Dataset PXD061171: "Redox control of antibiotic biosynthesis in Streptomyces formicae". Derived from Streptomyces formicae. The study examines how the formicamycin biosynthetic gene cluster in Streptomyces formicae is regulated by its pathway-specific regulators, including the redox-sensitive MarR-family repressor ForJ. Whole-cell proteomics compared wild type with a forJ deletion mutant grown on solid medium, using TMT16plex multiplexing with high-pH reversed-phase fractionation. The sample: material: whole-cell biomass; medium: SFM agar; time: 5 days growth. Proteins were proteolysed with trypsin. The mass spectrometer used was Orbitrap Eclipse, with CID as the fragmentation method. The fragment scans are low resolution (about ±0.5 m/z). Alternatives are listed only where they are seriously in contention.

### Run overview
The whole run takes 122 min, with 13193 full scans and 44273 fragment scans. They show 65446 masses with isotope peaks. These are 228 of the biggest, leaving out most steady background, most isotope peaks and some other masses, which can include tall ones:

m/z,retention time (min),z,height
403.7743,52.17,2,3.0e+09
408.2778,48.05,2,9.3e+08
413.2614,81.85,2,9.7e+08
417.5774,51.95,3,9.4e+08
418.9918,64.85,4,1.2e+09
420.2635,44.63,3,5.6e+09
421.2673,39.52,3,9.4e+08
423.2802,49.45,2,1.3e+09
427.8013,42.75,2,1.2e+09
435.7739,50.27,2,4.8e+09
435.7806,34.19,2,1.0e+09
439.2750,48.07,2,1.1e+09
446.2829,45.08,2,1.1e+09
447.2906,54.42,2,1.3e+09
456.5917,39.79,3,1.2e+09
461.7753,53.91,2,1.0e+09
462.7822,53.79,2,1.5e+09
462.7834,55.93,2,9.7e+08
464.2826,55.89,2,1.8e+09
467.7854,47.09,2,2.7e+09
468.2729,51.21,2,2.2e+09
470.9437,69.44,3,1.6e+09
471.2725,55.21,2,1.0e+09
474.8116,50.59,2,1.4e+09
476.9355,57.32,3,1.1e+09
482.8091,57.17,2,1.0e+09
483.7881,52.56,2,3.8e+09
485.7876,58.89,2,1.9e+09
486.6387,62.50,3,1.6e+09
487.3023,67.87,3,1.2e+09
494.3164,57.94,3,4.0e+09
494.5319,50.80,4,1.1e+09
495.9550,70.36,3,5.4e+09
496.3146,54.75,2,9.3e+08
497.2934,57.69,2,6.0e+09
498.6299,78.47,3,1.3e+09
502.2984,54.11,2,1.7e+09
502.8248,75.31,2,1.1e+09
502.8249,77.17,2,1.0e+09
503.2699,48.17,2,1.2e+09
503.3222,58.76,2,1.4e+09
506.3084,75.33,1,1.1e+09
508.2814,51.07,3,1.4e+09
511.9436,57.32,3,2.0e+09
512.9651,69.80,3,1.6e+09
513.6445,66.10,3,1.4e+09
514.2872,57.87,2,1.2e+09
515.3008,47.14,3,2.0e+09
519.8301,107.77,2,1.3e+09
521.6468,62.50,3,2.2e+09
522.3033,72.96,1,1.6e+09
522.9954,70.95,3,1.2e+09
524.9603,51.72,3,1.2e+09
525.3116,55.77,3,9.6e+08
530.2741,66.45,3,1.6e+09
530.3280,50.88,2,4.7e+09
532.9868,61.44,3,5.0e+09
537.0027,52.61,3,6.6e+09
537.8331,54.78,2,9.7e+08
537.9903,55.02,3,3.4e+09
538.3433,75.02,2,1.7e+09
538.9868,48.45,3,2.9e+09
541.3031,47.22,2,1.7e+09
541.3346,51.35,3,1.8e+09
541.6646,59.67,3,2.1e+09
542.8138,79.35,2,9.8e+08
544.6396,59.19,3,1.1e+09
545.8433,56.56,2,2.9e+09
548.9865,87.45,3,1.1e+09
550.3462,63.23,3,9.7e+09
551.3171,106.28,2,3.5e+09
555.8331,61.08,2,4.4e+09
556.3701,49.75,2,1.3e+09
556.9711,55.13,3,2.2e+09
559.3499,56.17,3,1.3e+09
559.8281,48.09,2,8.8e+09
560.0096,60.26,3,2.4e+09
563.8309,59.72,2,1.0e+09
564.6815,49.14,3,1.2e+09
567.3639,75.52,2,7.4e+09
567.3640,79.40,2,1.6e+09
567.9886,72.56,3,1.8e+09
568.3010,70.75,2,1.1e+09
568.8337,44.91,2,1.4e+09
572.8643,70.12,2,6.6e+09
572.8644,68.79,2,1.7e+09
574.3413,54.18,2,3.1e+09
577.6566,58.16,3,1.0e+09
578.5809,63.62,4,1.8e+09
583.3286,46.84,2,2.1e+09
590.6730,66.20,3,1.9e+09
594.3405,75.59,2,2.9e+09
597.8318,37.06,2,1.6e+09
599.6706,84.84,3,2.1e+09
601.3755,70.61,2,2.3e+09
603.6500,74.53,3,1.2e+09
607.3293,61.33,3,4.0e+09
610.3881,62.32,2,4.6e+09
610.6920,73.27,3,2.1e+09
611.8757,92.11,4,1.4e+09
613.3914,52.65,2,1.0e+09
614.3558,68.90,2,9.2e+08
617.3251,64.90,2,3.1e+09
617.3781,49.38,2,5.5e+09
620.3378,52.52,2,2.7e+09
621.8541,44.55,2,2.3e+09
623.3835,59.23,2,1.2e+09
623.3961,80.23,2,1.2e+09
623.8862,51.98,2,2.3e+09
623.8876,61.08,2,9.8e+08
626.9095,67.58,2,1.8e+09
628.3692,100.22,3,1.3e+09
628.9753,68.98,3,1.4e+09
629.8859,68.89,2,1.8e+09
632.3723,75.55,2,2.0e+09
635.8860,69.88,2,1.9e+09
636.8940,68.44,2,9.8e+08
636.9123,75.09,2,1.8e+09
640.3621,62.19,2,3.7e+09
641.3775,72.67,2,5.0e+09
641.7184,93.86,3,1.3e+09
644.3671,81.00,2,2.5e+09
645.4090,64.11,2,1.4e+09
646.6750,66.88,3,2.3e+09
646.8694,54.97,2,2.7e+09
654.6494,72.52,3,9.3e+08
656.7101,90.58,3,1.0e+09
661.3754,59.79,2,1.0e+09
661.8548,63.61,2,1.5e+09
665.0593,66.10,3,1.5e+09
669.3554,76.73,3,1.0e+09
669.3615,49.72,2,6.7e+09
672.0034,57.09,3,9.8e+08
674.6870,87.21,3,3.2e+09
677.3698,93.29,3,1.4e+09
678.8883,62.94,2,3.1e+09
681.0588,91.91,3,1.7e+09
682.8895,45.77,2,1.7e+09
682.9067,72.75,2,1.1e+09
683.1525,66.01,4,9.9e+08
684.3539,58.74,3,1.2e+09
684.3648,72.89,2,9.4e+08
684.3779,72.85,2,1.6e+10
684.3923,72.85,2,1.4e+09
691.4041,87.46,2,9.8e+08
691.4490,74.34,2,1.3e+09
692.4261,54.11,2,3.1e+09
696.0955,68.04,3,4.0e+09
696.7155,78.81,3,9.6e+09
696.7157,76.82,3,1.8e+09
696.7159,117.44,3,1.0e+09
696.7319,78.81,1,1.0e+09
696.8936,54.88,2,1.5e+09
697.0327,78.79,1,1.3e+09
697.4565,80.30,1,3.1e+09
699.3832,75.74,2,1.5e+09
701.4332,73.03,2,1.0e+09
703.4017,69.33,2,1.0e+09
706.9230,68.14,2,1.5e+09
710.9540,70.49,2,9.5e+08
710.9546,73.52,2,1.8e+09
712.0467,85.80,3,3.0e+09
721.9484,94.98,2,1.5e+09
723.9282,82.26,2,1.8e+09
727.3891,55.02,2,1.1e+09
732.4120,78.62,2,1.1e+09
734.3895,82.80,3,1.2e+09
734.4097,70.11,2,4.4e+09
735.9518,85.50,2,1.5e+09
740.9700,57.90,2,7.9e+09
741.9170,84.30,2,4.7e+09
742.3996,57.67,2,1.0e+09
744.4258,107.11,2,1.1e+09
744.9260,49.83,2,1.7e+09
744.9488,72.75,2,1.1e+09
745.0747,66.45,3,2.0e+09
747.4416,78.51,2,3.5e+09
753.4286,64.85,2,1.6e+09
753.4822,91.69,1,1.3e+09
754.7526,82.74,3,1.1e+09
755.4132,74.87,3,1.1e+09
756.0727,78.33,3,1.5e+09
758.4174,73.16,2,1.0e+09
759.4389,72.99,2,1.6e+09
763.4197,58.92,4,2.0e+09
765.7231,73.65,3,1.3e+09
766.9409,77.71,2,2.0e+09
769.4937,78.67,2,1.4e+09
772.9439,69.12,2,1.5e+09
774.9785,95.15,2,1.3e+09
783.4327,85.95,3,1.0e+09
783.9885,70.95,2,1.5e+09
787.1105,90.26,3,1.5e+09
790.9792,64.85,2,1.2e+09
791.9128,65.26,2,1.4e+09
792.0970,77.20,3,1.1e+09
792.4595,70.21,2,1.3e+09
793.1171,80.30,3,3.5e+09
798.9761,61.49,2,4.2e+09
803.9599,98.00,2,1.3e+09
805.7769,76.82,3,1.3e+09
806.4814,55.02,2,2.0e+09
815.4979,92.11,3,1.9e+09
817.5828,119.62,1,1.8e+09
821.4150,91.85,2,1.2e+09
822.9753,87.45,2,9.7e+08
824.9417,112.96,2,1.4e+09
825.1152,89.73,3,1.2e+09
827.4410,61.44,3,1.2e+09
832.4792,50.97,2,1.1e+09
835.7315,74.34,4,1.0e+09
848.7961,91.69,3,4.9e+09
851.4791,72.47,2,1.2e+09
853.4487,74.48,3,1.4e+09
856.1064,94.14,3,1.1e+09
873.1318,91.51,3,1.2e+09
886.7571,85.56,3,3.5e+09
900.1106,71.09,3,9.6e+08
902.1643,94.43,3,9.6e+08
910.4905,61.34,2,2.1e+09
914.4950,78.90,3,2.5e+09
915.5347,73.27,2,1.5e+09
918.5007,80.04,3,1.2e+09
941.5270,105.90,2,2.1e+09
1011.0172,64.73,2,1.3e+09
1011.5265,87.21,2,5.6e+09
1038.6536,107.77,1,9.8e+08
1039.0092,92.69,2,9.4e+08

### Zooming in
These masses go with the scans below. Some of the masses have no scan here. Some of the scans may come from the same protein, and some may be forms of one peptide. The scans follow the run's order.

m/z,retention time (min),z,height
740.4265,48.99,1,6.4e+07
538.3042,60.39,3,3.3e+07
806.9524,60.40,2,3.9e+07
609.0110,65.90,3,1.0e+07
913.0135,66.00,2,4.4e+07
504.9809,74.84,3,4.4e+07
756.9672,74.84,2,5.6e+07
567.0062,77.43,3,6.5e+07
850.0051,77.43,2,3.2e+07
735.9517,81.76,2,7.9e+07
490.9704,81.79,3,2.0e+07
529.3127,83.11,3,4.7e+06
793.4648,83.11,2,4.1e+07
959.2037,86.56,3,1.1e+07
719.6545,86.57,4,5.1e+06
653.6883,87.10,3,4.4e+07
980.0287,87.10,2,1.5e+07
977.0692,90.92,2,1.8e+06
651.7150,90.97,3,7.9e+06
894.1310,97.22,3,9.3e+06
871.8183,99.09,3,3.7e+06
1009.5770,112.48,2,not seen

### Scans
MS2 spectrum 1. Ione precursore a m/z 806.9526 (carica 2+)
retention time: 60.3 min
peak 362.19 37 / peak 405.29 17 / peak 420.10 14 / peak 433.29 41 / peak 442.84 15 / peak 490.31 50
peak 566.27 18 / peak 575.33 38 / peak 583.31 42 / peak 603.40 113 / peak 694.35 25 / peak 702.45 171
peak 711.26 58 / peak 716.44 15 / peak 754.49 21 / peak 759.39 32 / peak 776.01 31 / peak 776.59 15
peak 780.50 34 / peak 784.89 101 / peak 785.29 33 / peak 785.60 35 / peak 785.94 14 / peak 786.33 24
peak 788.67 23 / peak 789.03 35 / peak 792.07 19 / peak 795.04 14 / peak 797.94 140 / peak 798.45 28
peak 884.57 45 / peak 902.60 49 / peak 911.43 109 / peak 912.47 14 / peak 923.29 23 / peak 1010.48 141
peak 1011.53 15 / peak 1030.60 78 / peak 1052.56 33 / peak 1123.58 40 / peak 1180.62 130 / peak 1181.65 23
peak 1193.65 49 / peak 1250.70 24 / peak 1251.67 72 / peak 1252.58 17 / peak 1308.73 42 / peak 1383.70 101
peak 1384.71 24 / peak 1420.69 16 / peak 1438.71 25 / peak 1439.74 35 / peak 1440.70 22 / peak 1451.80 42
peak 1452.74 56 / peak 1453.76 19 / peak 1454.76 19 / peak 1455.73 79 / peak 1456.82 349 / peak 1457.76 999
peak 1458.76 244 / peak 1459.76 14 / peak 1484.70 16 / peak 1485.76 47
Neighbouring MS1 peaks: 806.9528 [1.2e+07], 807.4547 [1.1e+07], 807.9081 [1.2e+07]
Fragment assignments: b1+ at 362.19, a2+ at 405.29, b2+ at 433.29, b3+ at 490.31, a4+ at 575.33, y5+ at 583.31, b4+ at 603.40, y6-NH3+ at 694.35, b5+ at 702.45, y6+ at 711.26, b6-H2O+ at 785.60, precursor-H2O++ at 797.94, b7-H2O+ at 884.57, b7+ at 902.60, y8+ at 911.43, y8+ 13C at 912.47, y9+ at 1010.48, y9+ 13C at 1011.53, b8+ at 1030.60, y10+ at 1123.58, y11+ at 1180.62, y11+ 13C at 1181.65, b9+ at 1193.65, b10+ at 1250.70, y12+ at 1251.67, y12+ 13C at 1252.58, b12+ at 1438.71
Assignment: (tmtpro)-GAGLVTVQYGSTR (0.99)
Source protein: Integrin-like protein (KY5_0758c, A0A291Q2R0)

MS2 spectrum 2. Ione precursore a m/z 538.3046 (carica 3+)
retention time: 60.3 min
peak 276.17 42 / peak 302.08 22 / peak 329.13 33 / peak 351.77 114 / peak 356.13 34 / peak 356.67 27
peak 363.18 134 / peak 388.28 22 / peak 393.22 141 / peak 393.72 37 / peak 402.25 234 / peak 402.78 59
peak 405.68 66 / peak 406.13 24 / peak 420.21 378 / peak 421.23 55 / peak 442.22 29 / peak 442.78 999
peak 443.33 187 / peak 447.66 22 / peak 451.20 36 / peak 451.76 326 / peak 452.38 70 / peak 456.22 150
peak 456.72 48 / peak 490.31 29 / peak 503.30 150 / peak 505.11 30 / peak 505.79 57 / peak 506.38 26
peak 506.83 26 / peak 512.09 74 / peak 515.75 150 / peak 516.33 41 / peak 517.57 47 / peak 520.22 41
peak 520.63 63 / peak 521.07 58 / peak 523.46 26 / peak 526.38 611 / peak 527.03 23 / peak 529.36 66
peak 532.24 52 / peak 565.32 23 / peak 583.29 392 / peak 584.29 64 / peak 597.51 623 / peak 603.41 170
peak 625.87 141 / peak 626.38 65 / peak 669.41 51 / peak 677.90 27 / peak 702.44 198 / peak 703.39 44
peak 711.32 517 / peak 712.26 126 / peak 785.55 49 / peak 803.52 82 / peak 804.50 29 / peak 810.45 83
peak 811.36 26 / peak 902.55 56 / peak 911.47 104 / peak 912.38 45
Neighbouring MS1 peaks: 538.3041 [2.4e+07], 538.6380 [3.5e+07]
Same neutral mass as scan 1, in a different charge state and at about the same time. Recurring here: that scan's b3+, b4+, b5+, b7+, y5+, y6+ and y8+.
Fragment assignments: y2+ at 276.17, b5++ at 351.77, y6++ at 356.13, y3+ at 363.18, b6-H2O++ at 393.22, b6++ or y4-H2O+ at 402.25, y7++ at 405.68, y4+ at 420.21, y4+ 13C at 421.23, b7-H2O++ at 442.78, b7++ at 451.76, y8++ at 456.22, b3+ at 490.31, y9++ at 505.79, b8++ at 515.75, y5-H2O+ at 565.32, y5+ at 583.29, y5+ 13C at 584.29, b9++ at 597.51, b4+ at 603.41, b10++ at 625.87, b11++ at 669.41, b5+ at 702.44, b5+ 13C at 703.39, y6+ at 711.32, y6+ 13C at 712.26, b6+ at 803.52, b6+ 13C at 804.50, y7+ at 810.45, y7+ 13C at 811.36, b7+ at 902.55, y8+ at 911.47, y8+ 13C at 912.38
Assignment: (tmtpro)-GAGLVTVQYGSTR (0.99)
Source protein: Integrin-like protein (KY5_0758c, A0A291Q2R0)

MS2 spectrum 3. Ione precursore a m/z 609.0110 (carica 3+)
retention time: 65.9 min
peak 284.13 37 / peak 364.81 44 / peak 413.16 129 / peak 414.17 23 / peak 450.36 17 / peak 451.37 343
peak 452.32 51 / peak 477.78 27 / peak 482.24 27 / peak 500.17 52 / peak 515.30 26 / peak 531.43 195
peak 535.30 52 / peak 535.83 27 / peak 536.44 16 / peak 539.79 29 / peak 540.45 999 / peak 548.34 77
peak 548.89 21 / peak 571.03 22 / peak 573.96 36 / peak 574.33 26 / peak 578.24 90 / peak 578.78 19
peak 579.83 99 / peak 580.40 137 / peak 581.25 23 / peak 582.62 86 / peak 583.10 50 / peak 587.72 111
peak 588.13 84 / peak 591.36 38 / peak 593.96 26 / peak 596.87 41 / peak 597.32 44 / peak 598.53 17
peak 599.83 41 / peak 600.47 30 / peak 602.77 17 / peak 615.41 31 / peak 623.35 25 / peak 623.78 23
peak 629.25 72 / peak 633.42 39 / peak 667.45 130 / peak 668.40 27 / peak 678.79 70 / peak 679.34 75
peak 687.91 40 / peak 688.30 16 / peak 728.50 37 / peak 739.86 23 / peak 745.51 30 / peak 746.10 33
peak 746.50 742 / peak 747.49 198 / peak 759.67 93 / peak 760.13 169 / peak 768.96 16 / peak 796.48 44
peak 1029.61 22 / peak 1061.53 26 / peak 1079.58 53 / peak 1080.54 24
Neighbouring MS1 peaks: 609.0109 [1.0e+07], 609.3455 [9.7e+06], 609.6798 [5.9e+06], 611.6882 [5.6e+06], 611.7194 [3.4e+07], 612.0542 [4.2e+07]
Fragment assignments: b6-H2O++ at 413.16, y1+ at 451.37, y1+ 13C at 452.32, b8++ at 515.30, y7-H2O++ at 531.43, y7++ at 540.45, b9++ at 579.83, y2+ at 580.40, y2+ 13C at 581.25, y8-H2O++ at 588.13, y8++ at 596.87, b4-H2O+ at 615.41, b10++ at 623.35, b4+ at 633.42, y3+ at 667.45, y3+ 13C at 668.40, b5-H2O+ at 728.50, b5+ at 746.50, b5+ 13C at 747.49, y4+ at 796.48, b8+ at 1029.61, y7-H2O+ at 1061.53, y7+ at 1079.58, y7+ 13C at 1080.54
Assignment: (tmtpro)-GALSIPGEESEK(tmtpro) (0.99)
Source protein: Hydroxypyruvate isomerase (KY5_6539c, A0A291QJ56)

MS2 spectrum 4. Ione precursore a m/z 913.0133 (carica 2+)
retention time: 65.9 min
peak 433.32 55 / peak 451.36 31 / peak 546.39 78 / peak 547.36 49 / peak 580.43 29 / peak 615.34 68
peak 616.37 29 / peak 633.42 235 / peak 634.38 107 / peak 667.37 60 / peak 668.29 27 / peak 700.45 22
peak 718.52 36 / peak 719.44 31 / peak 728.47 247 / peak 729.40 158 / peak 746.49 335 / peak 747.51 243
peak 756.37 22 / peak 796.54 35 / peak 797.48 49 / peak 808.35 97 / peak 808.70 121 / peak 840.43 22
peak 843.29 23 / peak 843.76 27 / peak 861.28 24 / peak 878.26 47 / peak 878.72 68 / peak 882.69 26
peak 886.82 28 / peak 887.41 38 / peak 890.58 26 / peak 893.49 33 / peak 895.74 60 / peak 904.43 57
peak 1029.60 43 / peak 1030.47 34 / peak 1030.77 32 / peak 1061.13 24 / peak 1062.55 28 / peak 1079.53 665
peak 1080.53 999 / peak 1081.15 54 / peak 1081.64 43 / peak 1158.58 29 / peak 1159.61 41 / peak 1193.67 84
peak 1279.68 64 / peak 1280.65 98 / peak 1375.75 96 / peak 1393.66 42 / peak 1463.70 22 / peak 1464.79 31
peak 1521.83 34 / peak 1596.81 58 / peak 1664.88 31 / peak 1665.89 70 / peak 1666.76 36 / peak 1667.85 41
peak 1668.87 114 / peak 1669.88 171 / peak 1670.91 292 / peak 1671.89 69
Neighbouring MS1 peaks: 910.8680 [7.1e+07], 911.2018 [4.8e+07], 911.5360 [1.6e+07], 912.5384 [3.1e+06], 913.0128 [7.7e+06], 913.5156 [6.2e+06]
Same neutral mass as scan 3, at another charge and at about the same time. The peaks in common include that scan's b4+, b5+, b8+, y1+, y2+, y3+, y4+ and y7+.
Fragment assignments: y1+ at 451.36, b3+ at 546.39, y2+ at 580.43, b4-H2O+ at 615.34, b4+ at 633.42, b4+ 13C at 634.38, y3+ at 667.37, y3+ 13C at 668.29, a5+ at 718.52, b5-H2O+ at 728.47, b5+ at 746.49, y4+ at 796.54, b7-H2O+ at 882.69, b8+ at 1029.60, b8+ 13C at 1030.47, y7-NH3+ at 1062.55, y7+ at 1079.53, b9+ at 1158.58, y9+ at 1279.68, y10-NH3+ at 1375.75
Assignment: (tmtpro)-GALSIPGEESEK(tmtpro) (0.99)
Source protein: Hydroxypyruvate isomerase (KY5_6539c, A0A291QJ56)

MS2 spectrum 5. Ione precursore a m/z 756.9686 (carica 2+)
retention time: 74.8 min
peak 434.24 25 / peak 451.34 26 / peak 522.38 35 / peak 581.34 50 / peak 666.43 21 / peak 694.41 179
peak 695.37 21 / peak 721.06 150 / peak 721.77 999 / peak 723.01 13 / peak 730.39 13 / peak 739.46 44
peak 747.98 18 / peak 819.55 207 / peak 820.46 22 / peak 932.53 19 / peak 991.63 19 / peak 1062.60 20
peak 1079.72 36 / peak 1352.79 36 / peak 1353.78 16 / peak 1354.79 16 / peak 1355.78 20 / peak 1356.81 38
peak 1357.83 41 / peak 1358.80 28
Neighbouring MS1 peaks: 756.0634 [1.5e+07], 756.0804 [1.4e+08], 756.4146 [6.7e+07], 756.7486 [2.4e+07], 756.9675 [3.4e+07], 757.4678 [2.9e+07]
Fragment assignments: b1+ at 434.24, y1+ at 451.34, y2+ at 522.38, b2+ at 581.34, a3+ at 666.43, b3+ at 694.41, b3+ 13C at 695.37, y5+ at 819.55, y5+ 13C at 820.46, b6+ at 991.63, b7+ at 1062.60, y7+ at 1079.72
Assignment: (tmtpro)-EFIPTVAK(tmtpro) (0.99)
Source protein: Malate dehydrogenase (mdh, A0A291QDZ5)

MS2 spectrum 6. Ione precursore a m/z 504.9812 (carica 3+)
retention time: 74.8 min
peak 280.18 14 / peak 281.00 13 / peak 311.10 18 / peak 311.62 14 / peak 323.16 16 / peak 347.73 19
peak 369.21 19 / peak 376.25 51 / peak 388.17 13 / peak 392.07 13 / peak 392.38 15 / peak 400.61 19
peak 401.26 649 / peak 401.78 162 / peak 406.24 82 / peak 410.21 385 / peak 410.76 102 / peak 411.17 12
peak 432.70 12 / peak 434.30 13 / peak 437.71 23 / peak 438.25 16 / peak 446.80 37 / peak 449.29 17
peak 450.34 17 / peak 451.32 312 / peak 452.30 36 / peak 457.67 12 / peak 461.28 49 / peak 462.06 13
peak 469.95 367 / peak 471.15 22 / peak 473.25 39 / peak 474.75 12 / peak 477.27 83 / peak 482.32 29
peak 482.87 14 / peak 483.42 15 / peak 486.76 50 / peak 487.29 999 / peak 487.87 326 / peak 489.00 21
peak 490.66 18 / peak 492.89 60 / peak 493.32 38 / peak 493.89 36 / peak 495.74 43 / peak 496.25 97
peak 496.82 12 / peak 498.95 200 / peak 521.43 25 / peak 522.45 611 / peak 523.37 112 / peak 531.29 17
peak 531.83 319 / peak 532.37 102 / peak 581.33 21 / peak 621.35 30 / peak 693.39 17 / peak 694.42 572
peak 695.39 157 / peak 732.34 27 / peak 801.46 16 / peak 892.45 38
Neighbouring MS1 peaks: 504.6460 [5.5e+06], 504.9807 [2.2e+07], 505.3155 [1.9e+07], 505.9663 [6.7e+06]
Same neutral mass as scan 5, in a different charge state and at about the same time. The peaks in common include scan 5's b2+, b3+, y1+ and y2+.
Fragment assignments: a1+ at 406.24, y5++ at 410.21, b5++ at 446.80, y1+ at 451.32, y1+ 13C at 452.30, b6-H2O++ at 487.29, b6++ at 496.25, precursor-H2O+++ at 498.95, y2+ at 522.45, y2+ 13C at 523.37, b7++ at 531.83, b2+ at 581.33, y3+ at 621.35, b3+ at 694.42, b3+ 13C at 695.39, b5+ at 892.45
Assignment: (tmtpro)-EFIPTVAK(tmtpro) (0.99)
Source protein: Malate dehydrogenase (mdh, A0A291QDZ5)

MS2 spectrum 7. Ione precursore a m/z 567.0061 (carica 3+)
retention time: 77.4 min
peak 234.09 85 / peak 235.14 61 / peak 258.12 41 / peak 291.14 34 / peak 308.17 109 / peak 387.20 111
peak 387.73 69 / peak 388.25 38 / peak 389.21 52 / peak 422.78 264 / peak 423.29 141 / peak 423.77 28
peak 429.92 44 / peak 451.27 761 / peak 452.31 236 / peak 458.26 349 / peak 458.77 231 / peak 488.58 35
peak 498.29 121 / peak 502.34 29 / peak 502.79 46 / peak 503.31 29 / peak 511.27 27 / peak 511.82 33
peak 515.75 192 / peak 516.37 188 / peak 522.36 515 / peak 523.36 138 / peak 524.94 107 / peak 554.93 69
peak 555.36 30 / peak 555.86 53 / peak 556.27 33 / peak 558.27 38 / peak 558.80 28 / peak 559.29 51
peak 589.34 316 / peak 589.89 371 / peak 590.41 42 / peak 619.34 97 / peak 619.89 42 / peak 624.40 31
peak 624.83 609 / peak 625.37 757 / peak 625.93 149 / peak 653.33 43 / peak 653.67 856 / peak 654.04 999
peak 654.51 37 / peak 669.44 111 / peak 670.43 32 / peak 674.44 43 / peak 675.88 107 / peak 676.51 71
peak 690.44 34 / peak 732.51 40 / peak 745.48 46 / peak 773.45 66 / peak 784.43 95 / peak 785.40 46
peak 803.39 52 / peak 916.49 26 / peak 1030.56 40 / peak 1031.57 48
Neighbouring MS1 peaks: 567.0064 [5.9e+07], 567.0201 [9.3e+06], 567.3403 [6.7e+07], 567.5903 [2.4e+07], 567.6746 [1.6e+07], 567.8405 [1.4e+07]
Fragment assignments: b5++ at 387.20, b6++ at 422.78, y1+ at 451.27, y1+ 13C at 452.31, b7++ at 458.26, b8++ at 515.75, y2+ at 522.36, y2+ 13C at 523.36, b9++ at 589.34, b10++ at 624.83, y3+ at 669.44, y3+ 13C at 670.43, b4+ at 674.44, b5+ at 773.45, y4+ at 784.43, y4+ 13C at 785.40, b8+ at 1030.56
Assignment: (tmtpro)-ANLAVAADFAK(tmtpro) (0.99)
Source protein: Hydroxypyruvate isomerase (KY5_6539c, A0A291QJ56)

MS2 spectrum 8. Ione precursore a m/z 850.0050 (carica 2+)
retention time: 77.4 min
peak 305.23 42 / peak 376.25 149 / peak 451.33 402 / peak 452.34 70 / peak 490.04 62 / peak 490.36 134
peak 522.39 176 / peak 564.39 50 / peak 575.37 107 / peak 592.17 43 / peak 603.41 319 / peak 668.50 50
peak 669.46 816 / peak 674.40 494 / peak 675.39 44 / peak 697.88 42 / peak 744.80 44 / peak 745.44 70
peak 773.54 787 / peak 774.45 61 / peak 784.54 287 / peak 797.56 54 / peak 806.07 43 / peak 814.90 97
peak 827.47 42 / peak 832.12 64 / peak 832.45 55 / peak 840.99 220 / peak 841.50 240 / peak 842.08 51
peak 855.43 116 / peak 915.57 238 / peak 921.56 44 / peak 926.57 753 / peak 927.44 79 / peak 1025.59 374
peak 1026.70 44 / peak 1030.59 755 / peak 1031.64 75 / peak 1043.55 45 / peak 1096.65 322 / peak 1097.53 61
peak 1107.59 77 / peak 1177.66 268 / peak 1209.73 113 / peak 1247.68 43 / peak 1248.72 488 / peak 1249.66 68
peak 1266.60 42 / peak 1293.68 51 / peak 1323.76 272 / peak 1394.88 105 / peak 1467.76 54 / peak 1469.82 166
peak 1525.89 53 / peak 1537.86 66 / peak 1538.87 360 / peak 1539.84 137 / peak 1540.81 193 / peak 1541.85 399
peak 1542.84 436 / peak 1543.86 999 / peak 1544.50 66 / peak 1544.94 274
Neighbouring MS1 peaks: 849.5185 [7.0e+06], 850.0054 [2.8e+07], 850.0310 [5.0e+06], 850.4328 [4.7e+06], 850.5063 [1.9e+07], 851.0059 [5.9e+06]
Same neutral mass as scan 7, in a different charge state and at about the same time. Shared peaks include scan 7's b4+, b5+, b8+, y1+, y2+, y3+ and y4+.
Fragment assignments: b1+ at 376.25, y1+ at 451.33, y1+ 13C at 452.34, b2+ at 490.36, y2+ at 522.39, a3+ at 575.37, b3+ at 603.41, y3+ at 669.46, b4+ at 674.40, b4+ 13C at 675.39, a5+ at 745.44, b5+ at 773.54, b5+ 13C at 774.45, y4+ at 784.54, b6-NH3+ at 827.47, precursor-H2O++ at 840.99, y5+ at 855.43, b7+ at 915.57, y6+ at 926.57, y6+ 13C at 927.44, y7+ at 1025.59, y7+ 13C at 1026.70, b8+ at 1030.59, b8+ 13C at 1031.64, y8+ at 1096.65, y8+ 13C at 1097.53, b9+ at 1177.66, y9+ at 1209.73, b10+ at 1248.72, b10+ 13C at 1249.66, y10+ at 1323.76
Assignment: (tmtpro)-ANLAVAADFAK(tmtpro) (0.99)
Source protein: Hydroxypyruvate isomerase (KY5_6539c, A0A291QJ56)

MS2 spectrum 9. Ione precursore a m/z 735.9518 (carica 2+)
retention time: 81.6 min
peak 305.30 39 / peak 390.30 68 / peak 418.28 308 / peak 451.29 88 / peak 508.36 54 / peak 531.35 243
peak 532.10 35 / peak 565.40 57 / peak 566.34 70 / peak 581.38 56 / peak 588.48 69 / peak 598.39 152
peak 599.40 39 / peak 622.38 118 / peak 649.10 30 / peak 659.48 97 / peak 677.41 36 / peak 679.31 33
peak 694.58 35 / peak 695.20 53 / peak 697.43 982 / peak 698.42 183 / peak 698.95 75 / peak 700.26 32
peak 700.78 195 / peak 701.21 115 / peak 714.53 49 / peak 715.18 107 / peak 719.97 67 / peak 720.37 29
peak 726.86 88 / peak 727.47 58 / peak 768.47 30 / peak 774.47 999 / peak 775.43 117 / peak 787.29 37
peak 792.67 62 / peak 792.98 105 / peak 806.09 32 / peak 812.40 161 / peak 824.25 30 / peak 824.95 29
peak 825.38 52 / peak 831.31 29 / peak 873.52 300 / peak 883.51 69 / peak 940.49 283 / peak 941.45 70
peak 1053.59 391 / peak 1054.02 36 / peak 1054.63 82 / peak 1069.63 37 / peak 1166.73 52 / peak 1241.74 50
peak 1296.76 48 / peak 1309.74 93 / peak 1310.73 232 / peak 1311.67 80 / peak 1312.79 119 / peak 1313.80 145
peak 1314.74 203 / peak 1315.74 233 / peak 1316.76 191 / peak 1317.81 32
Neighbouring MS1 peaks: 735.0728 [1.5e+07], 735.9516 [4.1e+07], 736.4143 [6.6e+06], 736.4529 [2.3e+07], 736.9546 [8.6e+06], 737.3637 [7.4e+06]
Fragment assignments: a1+ at 390.30, b1+ at 418.28, b2+ at 531.35, y5-NH3+ at 581.38, b3+ at 588.48, y5+ at 598.39, y5+ 13C at 599.40, b4+ at 659.48, y6+ at 697.43, y6+ 13C at 698.42, precursor-H2O++ at 726.86, b5+ at 774.47, b5+ 13C at 775.43, y7+ at 812.40, b6+ at 873.52, y8+ at 883.51, y9+ at 940.49, y9+ 13C at 941.45, y10+ at 1053.59, b8+ at 1069.63, b9-NH3+ at 1166.73, b10+ at 1296.76
Assignment: (tmtpro)-LLGADVPVNLR (0.99)
Source protein: Malate dehydrogenase (mdh, A0A291QDZ5)

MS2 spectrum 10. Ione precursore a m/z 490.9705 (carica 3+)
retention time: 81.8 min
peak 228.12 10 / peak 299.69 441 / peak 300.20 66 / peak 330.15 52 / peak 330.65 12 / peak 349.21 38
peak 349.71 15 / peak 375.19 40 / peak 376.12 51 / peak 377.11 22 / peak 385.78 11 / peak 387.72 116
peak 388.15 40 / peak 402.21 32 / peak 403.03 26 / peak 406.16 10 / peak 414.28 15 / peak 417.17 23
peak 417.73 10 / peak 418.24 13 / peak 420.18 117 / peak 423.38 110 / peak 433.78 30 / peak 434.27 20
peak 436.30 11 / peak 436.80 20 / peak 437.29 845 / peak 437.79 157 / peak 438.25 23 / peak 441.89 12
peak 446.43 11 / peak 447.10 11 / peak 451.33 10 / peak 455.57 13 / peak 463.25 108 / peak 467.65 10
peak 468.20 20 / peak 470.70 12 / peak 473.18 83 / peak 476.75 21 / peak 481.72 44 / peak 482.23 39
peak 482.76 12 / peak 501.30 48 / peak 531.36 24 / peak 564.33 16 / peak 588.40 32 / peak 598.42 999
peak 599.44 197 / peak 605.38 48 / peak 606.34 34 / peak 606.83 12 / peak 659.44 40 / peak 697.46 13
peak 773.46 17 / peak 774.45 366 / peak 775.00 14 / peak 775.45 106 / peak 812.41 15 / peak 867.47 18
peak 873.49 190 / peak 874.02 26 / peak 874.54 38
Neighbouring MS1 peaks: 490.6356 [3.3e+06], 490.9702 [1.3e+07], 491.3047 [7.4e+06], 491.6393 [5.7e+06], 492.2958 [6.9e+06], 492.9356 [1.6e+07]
The same neutral mass as scan 9, in a different charge state and at about the same time. Recurring here: that scan's b2+, b3+, b4+, b5+, b6+ and y5+.
Fragment assignments: y5++ at 299.69, y6++ at 349.21, b5++ at 387.72, y3+ at 402.21, b6++ at 437.29, b7-H2O++ at 476.75, y4+ at 501.30, b2+ at 531.36, b3+ at 588.40, y5+ at 598.42, y5+ 13C at 599.44, b4+ at 659.44, b5+ at 774.45, b6+ at 873.49
Assignment: (tmtpro)-LLGADVPVNLR (0.99)
Source protein: Malate dehydrogenase (mdh, A0A291QDZ5)

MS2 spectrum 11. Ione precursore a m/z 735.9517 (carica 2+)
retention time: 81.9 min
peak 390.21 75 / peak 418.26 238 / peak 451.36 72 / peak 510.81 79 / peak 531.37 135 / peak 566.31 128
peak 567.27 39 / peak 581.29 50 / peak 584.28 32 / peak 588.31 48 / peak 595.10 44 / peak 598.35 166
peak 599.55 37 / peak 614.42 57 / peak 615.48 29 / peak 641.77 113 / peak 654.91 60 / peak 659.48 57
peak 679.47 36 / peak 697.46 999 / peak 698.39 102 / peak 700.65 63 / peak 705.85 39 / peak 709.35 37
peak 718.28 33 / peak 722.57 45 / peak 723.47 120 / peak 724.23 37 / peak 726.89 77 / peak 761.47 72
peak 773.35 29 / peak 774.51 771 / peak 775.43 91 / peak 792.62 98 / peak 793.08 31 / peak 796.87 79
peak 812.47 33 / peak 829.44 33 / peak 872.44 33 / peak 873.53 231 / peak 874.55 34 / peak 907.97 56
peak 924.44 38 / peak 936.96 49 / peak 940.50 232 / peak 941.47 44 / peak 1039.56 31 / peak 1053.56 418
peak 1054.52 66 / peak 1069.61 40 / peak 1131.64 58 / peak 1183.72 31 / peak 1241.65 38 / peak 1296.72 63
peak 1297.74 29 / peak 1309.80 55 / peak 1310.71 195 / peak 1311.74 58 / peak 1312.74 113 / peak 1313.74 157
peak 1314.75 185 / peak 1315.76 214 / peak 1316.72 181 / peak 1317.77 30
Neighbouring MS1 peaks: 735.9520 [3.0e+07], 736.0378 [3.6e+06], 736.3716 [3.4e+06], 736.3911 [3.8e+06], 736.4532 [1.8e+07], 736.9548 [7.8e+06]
Same precursor as scan 9 and at about the same time. Shared peaks include that scan's b6+, b8+, b10+, y5+, y6+, y7+, y9+ and y10+.
Fragment assignments: a1+ at 390.21, b1+ at 418.26, b2+ at 531.37, y5-NH3+ at 581.29, b3+ at 588.31, y5+ at 598.35, b4+ at 659.48, y6+ at 697.46, y6+ 13C at 698.39, precursor-H2O++ at 726.89, b5+ at 774.51, b5+ 13C at 775.43, y7+ at 812.47, b6+ at 873.53, b6+ 13C at 874.55, y9+ at 940.50, y9+ 13C at 941.47, y10+ at 1053.56, y10+ 13C at 1054.52, b8+ at 1069.61, b9+ at 1183.72, b10+ at 1296.72, b10+ 13C at 1297.74
Assignment: (tmtpro)-LLGADVPVNLR (0.99)
Source protein: Malate dehydrogenase (mdh, A0A291QDZ5)

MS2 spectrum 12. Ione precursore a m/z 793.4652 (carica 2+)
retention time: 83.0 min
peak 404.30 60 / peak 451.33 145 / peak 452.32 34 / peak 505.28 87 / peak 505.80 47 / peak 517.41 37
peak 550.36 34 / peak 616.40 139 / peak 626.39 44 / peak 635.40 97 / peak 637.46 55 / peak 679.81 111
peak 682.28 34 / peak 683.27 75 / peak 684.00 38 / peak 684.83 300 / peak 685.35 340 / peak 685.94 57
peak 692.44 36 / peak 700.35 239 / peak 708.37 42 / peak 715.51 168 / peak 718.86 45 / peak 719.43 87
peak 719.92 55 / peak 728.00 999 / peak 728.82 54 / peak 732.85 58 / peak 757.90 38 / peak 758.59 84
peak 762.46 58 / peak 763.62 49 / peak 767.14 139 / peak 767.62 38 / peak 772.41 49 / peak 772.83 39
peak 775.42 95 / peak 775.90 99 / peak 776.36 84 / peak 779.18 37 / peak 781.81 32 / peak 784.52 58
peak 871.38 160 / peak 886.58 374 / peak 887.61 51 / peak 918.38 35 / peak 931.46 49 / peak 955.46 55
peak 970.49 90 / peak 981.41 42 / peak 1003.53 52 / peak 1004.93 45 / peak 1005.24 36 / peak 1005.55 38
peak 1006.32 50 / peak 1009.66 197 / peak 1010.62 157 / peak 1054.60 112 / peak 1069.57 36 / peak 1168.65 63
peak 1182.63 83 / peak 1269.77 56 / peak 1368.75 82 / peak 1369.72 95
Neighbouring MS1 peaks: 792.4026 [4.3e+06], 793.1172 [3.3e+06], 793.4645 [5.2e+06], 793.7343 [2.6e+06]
Fragment assignments: b1+ at 404.30, b2+ at 517.41, b3+ at 616.40, y7-H2O+ at 682.28, y7-NH3+ at 683.27, y7+ at 700.35, b4+ at 715.51, b5+ at 772.41, precursor-H2O++ at 784.52, y9+ at 871.38, b6+ at 886.58, b6+ 13C at 887.61, y10+ at 970.49, b8+ at 1054.60, y11+ at 1069.57, b9+ at 1168.65, y12+ at 1182.63, b10+ at 1269.77
Assignment: (tmtpro)-VLVVGNPANTNAL (0.99)
Source protein: Malate dehydrogenase (mdh, A0A291QDZ5)

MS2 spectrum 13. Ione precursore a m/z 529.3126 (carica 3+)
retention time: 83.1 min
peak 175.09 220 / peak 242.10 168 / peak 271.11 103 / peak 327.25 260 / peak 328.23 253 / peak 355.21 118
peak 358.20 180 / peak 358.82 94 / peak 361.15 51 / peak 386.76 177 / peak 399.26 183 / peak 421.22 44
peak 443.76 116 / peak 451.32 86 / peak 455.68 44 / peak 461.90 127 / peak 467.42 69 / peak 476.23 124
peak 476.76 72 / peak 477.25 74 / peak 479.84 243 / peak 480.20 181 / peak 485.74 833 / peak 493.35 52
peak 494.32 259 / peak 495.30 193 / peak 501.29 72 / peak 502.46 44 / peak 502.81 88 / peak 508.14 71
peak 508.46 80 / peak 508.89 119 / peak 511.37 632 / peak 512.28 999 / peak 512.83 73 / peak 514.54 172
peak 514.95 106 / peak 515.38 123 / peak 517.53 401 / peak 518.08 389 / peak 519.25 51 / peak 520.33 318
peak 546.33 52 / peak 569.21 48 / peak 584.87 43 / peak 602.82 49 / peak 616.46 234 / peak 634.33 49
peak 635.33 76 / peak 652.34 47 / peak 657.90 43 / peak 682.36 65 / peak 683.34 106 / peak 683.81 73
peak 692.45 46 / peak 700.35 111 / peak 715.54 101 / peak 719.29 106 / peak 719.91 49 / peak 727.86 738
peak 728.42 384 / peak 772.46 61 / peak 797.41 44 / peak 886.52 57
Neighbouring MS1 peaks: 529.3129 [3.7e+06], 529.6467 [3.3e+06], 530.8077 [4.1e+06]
The same neutral mass as scan 12, in a different charge state and at about the same time. Recurring here: scan 12's b2+, b3+, b4+, b5+, b6+ and y7+.
Fragment assignments: b6++ at 443.76, b2+ at 517.53, b9++ at 584.87, b3+ at 616.46, b10++ at 635.33, y7-H2O+ at 682.36, y7-NH3+ or b11-H2O++ at 683.34, b11++ at 692.45, y7+ at 700.35, b4+ at 715.54, b12++ at 727.86, b5+ at 772.46, y8-NH3+ at 797.41, b6+ at 886.52
Assignment: (tmtpro)-VLVVGNPANTNAL (0.90)
Source protein: Malate dehydrogenase (mdh, A0A291QDZ5)

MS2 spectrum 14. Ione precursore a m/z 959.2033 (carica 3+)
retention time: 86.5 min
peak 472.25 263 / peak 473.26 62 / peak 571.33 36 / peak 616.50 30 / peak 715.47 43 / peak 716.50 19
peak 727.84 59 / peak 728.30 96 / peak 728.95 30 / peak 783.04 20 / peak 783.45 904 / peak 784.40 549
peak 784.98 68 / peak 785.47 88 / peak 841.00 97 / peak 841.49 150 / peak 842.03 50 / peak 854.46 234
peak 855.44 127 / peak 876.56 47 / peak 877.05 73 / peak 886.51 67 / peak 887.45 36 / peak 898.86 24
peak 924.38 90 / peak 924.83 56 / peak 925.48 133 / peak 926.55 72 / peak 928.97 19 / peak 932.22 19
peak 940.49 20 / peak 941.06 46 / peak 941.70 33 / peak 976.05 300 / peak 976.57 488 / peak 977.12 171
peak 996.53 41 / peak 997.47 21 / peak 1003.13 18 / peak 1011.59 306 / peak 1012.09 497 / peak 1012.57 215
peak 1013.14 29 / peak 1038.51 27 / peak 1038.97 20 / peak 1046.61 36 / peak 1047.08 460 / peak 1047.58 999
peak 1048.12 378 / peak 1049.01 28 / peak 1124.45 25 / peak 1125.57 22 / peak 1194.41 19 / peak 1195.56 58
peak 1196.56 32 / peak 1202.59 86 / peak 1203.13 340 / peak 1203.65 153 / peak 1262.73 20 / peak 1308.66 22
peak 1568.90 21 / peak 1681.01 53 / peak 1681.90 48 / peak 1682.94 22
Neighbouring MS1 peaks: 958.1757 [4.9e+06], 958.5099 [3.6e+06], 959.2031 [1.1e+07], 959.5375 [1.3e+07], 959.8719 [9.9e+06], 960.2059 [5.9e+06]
Against scan 13, the neutral mass is about 1289.67 Da heavier. Recurring here: scan 13's b3+, b4+, b6+ and b12++.
Fragment assignments: y4+ at 472.25, y4+ 13C at 473.26, y5+ at 571.33, b3+ at 616.50, b4+ at 715.47, b4+ 13C at 716.50, b12++ at 728.30, y7+ at 783.45, y7+ 13C at 784.40, b14++ at 841.49, y8+ at 854.46, y8+ 13C at 855.44, b15++ at 876.56, b6+ at 886.51, b6+ 13C at 887.45, y9+ at 925.48, y9+ 13C at 926.55, b17++ at 976.57, y10+ at 996.53, y10+ 13C at 997.47, b18++ at 1011.59, b19++ at 1047.58, y11+ at 1124.45, y11+ 13C at 1125.57, y12+ at 1195.56, y12+ 13C at 1196.56, b22++ at 1203.13, y13+ at 1308.66, b14+ at 1681.01, b14+ 13C at 1681.90
Assignment: (tmtpro)-VLVVGNPANTNALIAQAAAPDVPAER (0.90)
Source protein: Malate dehydrogenase (mdh, A0A291QDZ5)

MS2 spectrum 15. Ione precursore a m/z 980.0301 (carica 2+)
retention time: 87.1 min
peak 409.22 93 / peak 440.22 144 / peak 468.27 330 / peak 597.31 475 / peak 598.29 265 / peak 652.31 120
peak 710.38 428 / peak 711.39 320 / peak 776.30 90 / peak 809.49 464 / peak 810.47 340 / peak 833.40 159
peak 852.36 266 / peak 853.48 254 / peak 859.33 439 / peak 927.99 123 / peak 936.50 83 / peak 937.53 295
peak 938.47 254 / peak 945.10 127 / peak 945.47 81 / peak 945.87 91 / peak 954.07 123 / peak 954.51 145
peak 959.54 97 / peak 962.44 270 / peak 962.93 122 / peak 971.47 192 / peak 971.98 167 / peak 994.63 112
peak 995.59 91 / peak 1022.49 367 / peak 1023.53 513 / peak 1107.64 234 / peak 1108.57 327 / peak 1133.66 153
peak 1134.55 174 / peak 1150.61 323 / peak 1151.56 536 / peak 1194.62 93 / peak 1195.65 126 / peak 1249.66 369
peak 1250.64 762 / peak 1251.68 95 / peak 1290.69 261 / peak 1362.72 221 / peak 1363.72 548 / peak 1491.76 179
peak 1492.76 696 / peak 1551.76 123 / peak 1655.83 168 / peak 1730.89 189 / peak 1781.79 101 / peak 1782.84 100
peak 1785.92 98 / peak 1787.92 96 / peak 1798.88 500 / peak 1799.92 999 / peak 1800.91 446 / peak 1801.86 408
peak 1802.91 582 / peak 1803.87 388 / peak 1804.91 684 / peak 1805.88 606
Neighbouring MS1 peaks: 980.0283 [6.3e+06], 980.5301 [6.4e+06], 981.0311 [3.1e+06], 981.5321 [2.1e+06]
Fragment assignments: y3+ at 409.22, a1+ at 440.22, b1+ at 468.27, b2+ at 597.31, y5+ at 652.31, b3+ at 710.38, b4+ at 809.49, y7+ at 852.36, b5+ at 937.53, precursor-NH3++ at 971.98, b6+ at 994.63, y9+ at 1022.49, b7+ at 1107.64, y10+ at 1150.61, b8+ at 1194.62, y11+ at 1249.66, b9-NH3+ at 1290.69, y12+ at 1362.72, y13+ at 1491.76
Assignment: (tmtpro)-YEIVQGLSINEFSR (0.99)
Source protein: Malate dehydrogenase (mdh, A0A291QDZ5)

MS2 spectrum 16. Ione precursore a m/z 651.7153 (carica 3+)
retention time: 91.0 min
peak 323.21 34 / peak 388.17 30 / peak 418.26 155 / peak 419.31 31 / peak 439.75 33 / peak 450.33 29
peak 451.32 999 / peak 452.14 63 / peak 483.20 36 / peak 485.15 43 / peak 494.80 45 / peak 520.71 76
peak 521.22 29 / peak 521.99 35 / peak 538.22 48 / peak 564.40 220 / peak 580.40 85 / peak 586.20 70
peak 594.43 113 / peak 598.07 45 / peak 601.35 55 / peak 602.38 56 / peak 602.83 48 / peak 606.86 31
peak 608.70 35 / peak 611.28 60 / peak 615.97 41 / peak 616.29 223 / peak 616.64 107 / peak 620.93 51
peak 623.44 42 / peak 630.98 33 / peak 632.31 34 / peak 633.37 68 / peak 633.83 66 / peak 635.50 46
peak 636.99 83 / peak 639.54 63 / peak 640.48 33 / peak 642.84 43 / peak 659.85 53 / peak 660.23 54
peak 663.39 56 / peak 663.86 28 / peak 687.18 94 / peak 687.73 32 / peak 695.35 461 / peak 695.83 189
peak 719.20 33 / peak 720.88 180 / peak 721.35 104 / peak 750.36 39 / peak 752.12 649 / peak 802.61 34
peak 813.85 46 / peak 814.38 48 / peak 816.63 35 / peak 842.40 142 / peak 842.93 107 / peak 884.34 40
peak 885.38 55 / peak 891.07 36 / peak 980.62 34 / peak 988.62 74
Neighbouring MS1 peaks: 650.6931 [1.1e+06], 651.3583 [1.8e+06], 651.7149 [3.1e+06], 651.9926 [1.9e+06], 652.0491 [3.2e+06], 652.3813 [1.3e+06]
Fragment assignments: b1+ at 418.26, b1+ 13C at 419.31, y1+ at 451.32, y1+ 13C at 452.14, b6++ at 494.80, y2+ at 564.40, b8++ at 602.38, y8++ at 633.83, y3+ at 635.50, b9++ at 659.85, b10++ at 695.35, y4+ at 750.36, b11++ at 752.12, b6+ at 988.62
Assignment: (tmtpro)-LIGVDWSQDALK(tmtpro) (0.99)
Source protein: SAM-dependent methyltransferase (KY5_2494, A0A291Q7D4)

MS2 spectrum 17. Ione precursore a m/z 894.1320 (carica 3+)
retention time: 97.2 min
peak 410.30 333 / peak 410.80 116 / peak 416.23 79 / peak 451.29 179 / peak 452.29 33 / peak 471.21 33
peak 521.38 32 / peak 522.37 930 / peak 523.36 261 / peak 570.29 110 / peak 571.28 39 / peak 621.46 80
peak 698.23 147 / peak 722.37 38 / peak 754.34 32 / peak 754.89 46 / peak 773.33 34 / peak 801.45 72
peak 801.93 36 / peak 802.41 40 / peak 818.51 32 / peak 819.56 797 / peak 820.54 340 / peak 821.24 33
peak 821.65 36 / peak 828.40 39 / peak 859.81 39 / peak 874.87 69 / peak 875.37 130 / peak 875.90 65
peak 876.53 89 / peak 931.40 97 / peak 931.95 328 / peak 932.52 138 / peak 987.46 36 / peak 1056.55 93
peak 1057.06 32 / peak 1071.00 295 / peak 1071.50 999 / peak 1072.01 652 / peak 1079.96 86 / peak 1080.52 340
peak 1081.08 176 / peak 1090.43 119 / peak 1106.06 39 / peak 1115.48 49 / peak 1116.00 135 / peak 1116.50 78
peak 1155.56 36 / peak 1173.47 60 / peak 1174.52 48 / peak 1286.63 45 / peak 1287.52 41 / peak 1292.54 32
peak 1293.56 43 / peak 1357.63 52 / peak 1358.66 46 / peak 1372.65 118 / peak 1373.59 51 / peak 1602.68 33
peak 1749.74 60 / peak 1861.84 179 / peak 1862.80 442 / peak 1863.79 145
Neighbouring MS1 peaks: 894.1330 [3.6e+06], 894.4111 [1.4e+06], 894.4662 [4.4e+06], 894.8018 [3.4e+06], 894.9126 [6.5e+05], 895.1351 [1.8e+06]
Compared with scan 5, this peptide measures about 1167.45 Da heavier. Recurring here: that scan's y1+, y2+ and y5+. Shifted by that mass: that scan's b3+ to 1861.84 (b17+ here).
Fragment assignments: y5++ at 410.30, y1+ at 451.29, y1+ 13C at 452.29, b5+ at 471.21, y2+ at 522.37, y2+ 13C at 523.36, b6+ at 570.29, b6+ 13C at 571.28, y3+ at 621.46, y10++ at 698.23, y4+ at 722.37, y11++ at 754.89, y5+ at 819.56, y5+ 13C at 820.54, b16++ at 875.37, b17++ at 931.40, y6+ at 932.52, b10+ at 987.46, y16++ at 1056.55, b20-H2O++ at 1071.50, b20++ at 1079.96, b21++ at 1116.00, b11+ at 1173.47, b11+ 13C at 1174.52, b12+ at 1286.63, b12+ 13C at 1287.52, b13+ at 1357.63, b13+ 13C at 1358.66, b17+ at 1861.84
Assignment: NAADVVSDQSWLADEFIPTVAK(tmtpro) (0.99)
Source protein: Malate dehydrogenase (mdh, A0A291QDZ5)

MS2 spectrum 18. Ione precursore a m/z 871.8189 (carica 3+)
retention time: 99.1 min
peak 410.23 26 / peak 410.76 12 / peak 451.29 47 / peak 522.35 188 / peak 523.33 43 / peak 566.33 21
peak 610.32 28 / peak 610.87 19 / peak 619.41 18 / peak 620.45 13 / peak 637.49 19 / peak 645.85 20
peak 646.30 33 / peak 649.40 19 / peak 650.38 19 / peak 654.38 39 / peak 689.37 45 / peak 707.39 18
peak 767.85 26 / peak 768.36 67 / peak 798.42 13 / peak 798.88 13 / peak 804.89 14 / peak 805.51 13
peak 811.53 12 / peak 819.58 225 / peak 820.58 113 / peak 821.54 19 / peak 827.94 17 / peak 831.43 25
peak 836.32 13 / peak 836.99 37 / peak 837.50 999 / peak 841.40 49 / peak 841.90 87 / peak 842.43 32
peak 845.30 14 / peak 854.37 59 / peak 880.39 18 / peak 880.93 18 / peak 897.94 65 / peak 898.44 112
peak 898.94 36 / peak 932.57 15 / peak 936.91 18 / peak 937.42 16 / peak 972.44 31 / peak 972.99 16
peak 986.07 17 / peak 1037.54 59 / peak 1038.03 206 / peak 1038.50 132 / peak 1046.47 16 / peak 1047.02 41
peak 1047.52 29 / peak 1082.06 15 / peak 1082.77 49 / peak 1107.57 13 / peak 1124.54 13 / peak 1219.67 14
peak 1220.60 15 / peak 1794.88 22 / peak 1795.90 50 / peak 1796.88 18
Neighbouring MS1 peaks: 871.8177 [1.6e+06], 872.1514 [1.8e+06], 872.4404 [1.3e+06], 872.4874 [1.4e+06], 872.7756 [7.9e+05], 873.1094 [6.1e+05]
Compared with scan 17, the neutral mass is about 66.94 Da lighter. The peaks in common include that scan's y1+, y2+, y5+ and y5++. Shifted by that mass, divided by the ion's charge: scan 17's b16++ to 841.90 (b12++ here), b17+ to 1794.88 (b13+ here).
Fragment assignments: y5++ at 410.23, y1+ at 451.29, y2+ at 522.35, y2+ 13C at 523.33, b8++ at 610.32, b11++ at 767.85, y5+ at 819.58, y5+ 13C at 820.58, b12++ at 841.90, b13++ at 898.44, b16-H2O++ at 1037.54, b13+ at 1794.88
Assignment: (tmtpro)-VVSDQSWLADEFIPTVAK(tmtpro) (0.90)
Source protein: Malate dehydrogenase (mdh, A0A291QDZ5)

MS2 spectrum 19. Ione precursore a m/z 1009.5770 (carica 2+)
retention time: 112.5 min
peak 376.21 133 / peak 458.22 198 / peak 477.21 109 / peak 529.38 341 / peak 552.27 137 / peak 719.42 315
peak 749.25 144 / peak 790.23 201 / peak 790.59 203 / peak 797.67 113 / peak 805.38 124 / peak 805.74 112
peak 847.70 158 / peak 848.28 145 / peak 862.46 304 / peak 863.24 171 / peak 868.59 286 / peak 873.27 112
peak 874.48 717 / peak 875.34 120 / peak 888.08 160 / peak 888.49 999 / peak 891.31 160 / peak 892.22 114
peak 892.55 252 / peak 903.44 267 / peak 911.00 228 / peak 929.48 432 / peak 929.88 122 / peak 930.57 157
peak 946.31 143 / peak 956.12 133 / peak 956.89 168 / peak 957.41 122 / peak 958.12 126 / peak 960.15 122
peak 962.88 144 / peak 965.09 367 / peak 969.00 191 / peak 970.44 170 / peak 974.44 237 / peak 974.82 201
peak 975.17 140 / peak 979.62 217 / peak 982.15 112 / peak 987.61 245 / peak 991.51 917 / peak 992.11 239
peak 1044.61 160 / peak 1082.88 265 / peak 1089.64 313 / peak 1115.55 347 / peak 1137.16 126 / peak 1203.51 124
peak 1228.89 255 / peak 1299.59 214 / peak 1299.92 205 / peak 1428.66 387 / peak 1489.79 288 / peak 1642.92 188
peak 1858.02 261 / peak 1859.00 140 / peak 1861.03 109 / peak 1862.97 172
Fragment assignments: b1+ at 376.21, y4+ at 458.22, b2+ at 477.21, y5+ at 529.38, b4+ at 719.42, b5+ at 790.59, b6+ at 903.44, y9+ at 929.48, b7+ at 974.44, y10+ at 1044.61, b8+ at 1089.64, y11+ at 1115.55, y12+ at 1228.89, y13+ at 1299.59, y14+ at 1428.66, b12+ at 1489.79, y16+ at 1642.92
Assignment: (tmtpro)-ATLEAIADTALDALAVR (0.99)
Source protein: Transcriptional regulator, TetR family (KY5_0856, A0A291Q326)

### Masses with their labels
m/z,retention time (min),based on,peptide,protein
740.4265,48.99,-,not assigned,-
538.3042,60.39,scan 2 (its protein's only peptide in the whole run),(tmtpro)-GAGLVTVQYGSTR,Integrin-like protein (A0A291Q2R0) (rests on one peptide)
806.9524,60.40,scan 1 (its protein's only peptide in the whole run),(tmtpro)-GAGLVTVQYGSTR,Integrin-like protein (A0A291Q2R0) (rests on one peptide)
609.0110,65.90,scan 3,(tmtpro)-GALSIPGEESEK(tmtpro),Hydroxypyruvate isomerase (A0A291QJ56)
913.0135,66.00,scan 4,(tmtpro)-GALSIPGEESEK(tmtpro),Hydroxypyruvate isomerase (A0A291QJ56)
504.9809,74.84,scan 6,(tmtpro)-EFIPTVAK(tmtpro),mdh
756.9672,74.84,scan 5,(tmtpro)-EFIPTVAK(tmtpro),mdh
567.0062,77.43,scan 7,(tmtpro)-ANLAVAADFAK(tmtpro),Hydroxypyruvate isomerase (A0A291QJ56)
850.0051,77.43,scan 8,(tmtpro)-ANLAVAADFAK(tmtpro),Hydroxypyruvate isomerase (A0A291QJ56)
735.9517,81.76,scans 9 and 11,(tmtpro)-LLGADVPVNLR,mdh
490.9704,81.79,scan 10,(tmtpro)-LLGADVPVNLR,mdh
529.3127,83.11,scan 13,(tmtpro)-VLVVGNPANTNAL,mdh
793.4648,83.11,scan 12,(tmtpro)-VLVVGNPANTNAL,mdh
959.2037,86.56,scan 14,(tmtpro)-VLVVGNPANTNALIAQAAAPDVPAER,mdh
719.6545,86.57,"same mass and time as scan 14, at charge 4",(tmtpro)-VLVVGNPANTNALIAQAAAPDVPAER,mdh
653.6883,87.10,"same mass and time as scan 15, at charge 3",(tmtpro)-YEIVQGLSINEFSR,mdh
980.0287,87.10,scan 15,(tmtpro)-YEIVQGLSINEFSR,mdh
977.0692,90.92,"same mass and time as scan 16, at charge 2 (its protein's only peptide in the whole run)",(tmtpro)-LIGVDWSQDALK(tmtpro),SAM-dependent methyltransferase (A0A291Q7D4) (rests on one peptide)
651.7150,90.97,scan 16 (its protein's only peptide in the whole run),(tmtpro)-LIGVDWSQDALK(tmtpro),SAM-dependent methyltransferase (A0A291Q7D4) (rests on one peptide)
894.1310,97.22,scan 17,NAADVVSDQSWLADEFIPTVAK(tmtpro),mdh
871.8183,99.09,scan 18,(tmtpro)-VVSDQSWLADEFIPTVAK(tmtpro),mdh
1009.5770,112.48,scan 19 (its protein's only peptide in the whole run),(tmtpro)-ATLEAIADTALDALAVR,"Transcriptional regulator, TetR family (A0A291Q326) (rests on one peptide)"

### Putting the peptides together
- Scans 3, 4, 7 and 8: 2 peptides of Hydroxypyruvate isomerase (KY5_6539c, A0A291QJ56). These scans cover residues 83-94 and 97-107 of its 279 residues.
- Scans 5, 6, 9, 10, 11, 12, 13, 14, 15, 17 and 18: 7 peptides of Malate dehydrogenase (mdh, A0A291QDZ5). These scans cover residues 30-40, 127-152, 205-226 and 293-306 of its 329 residues.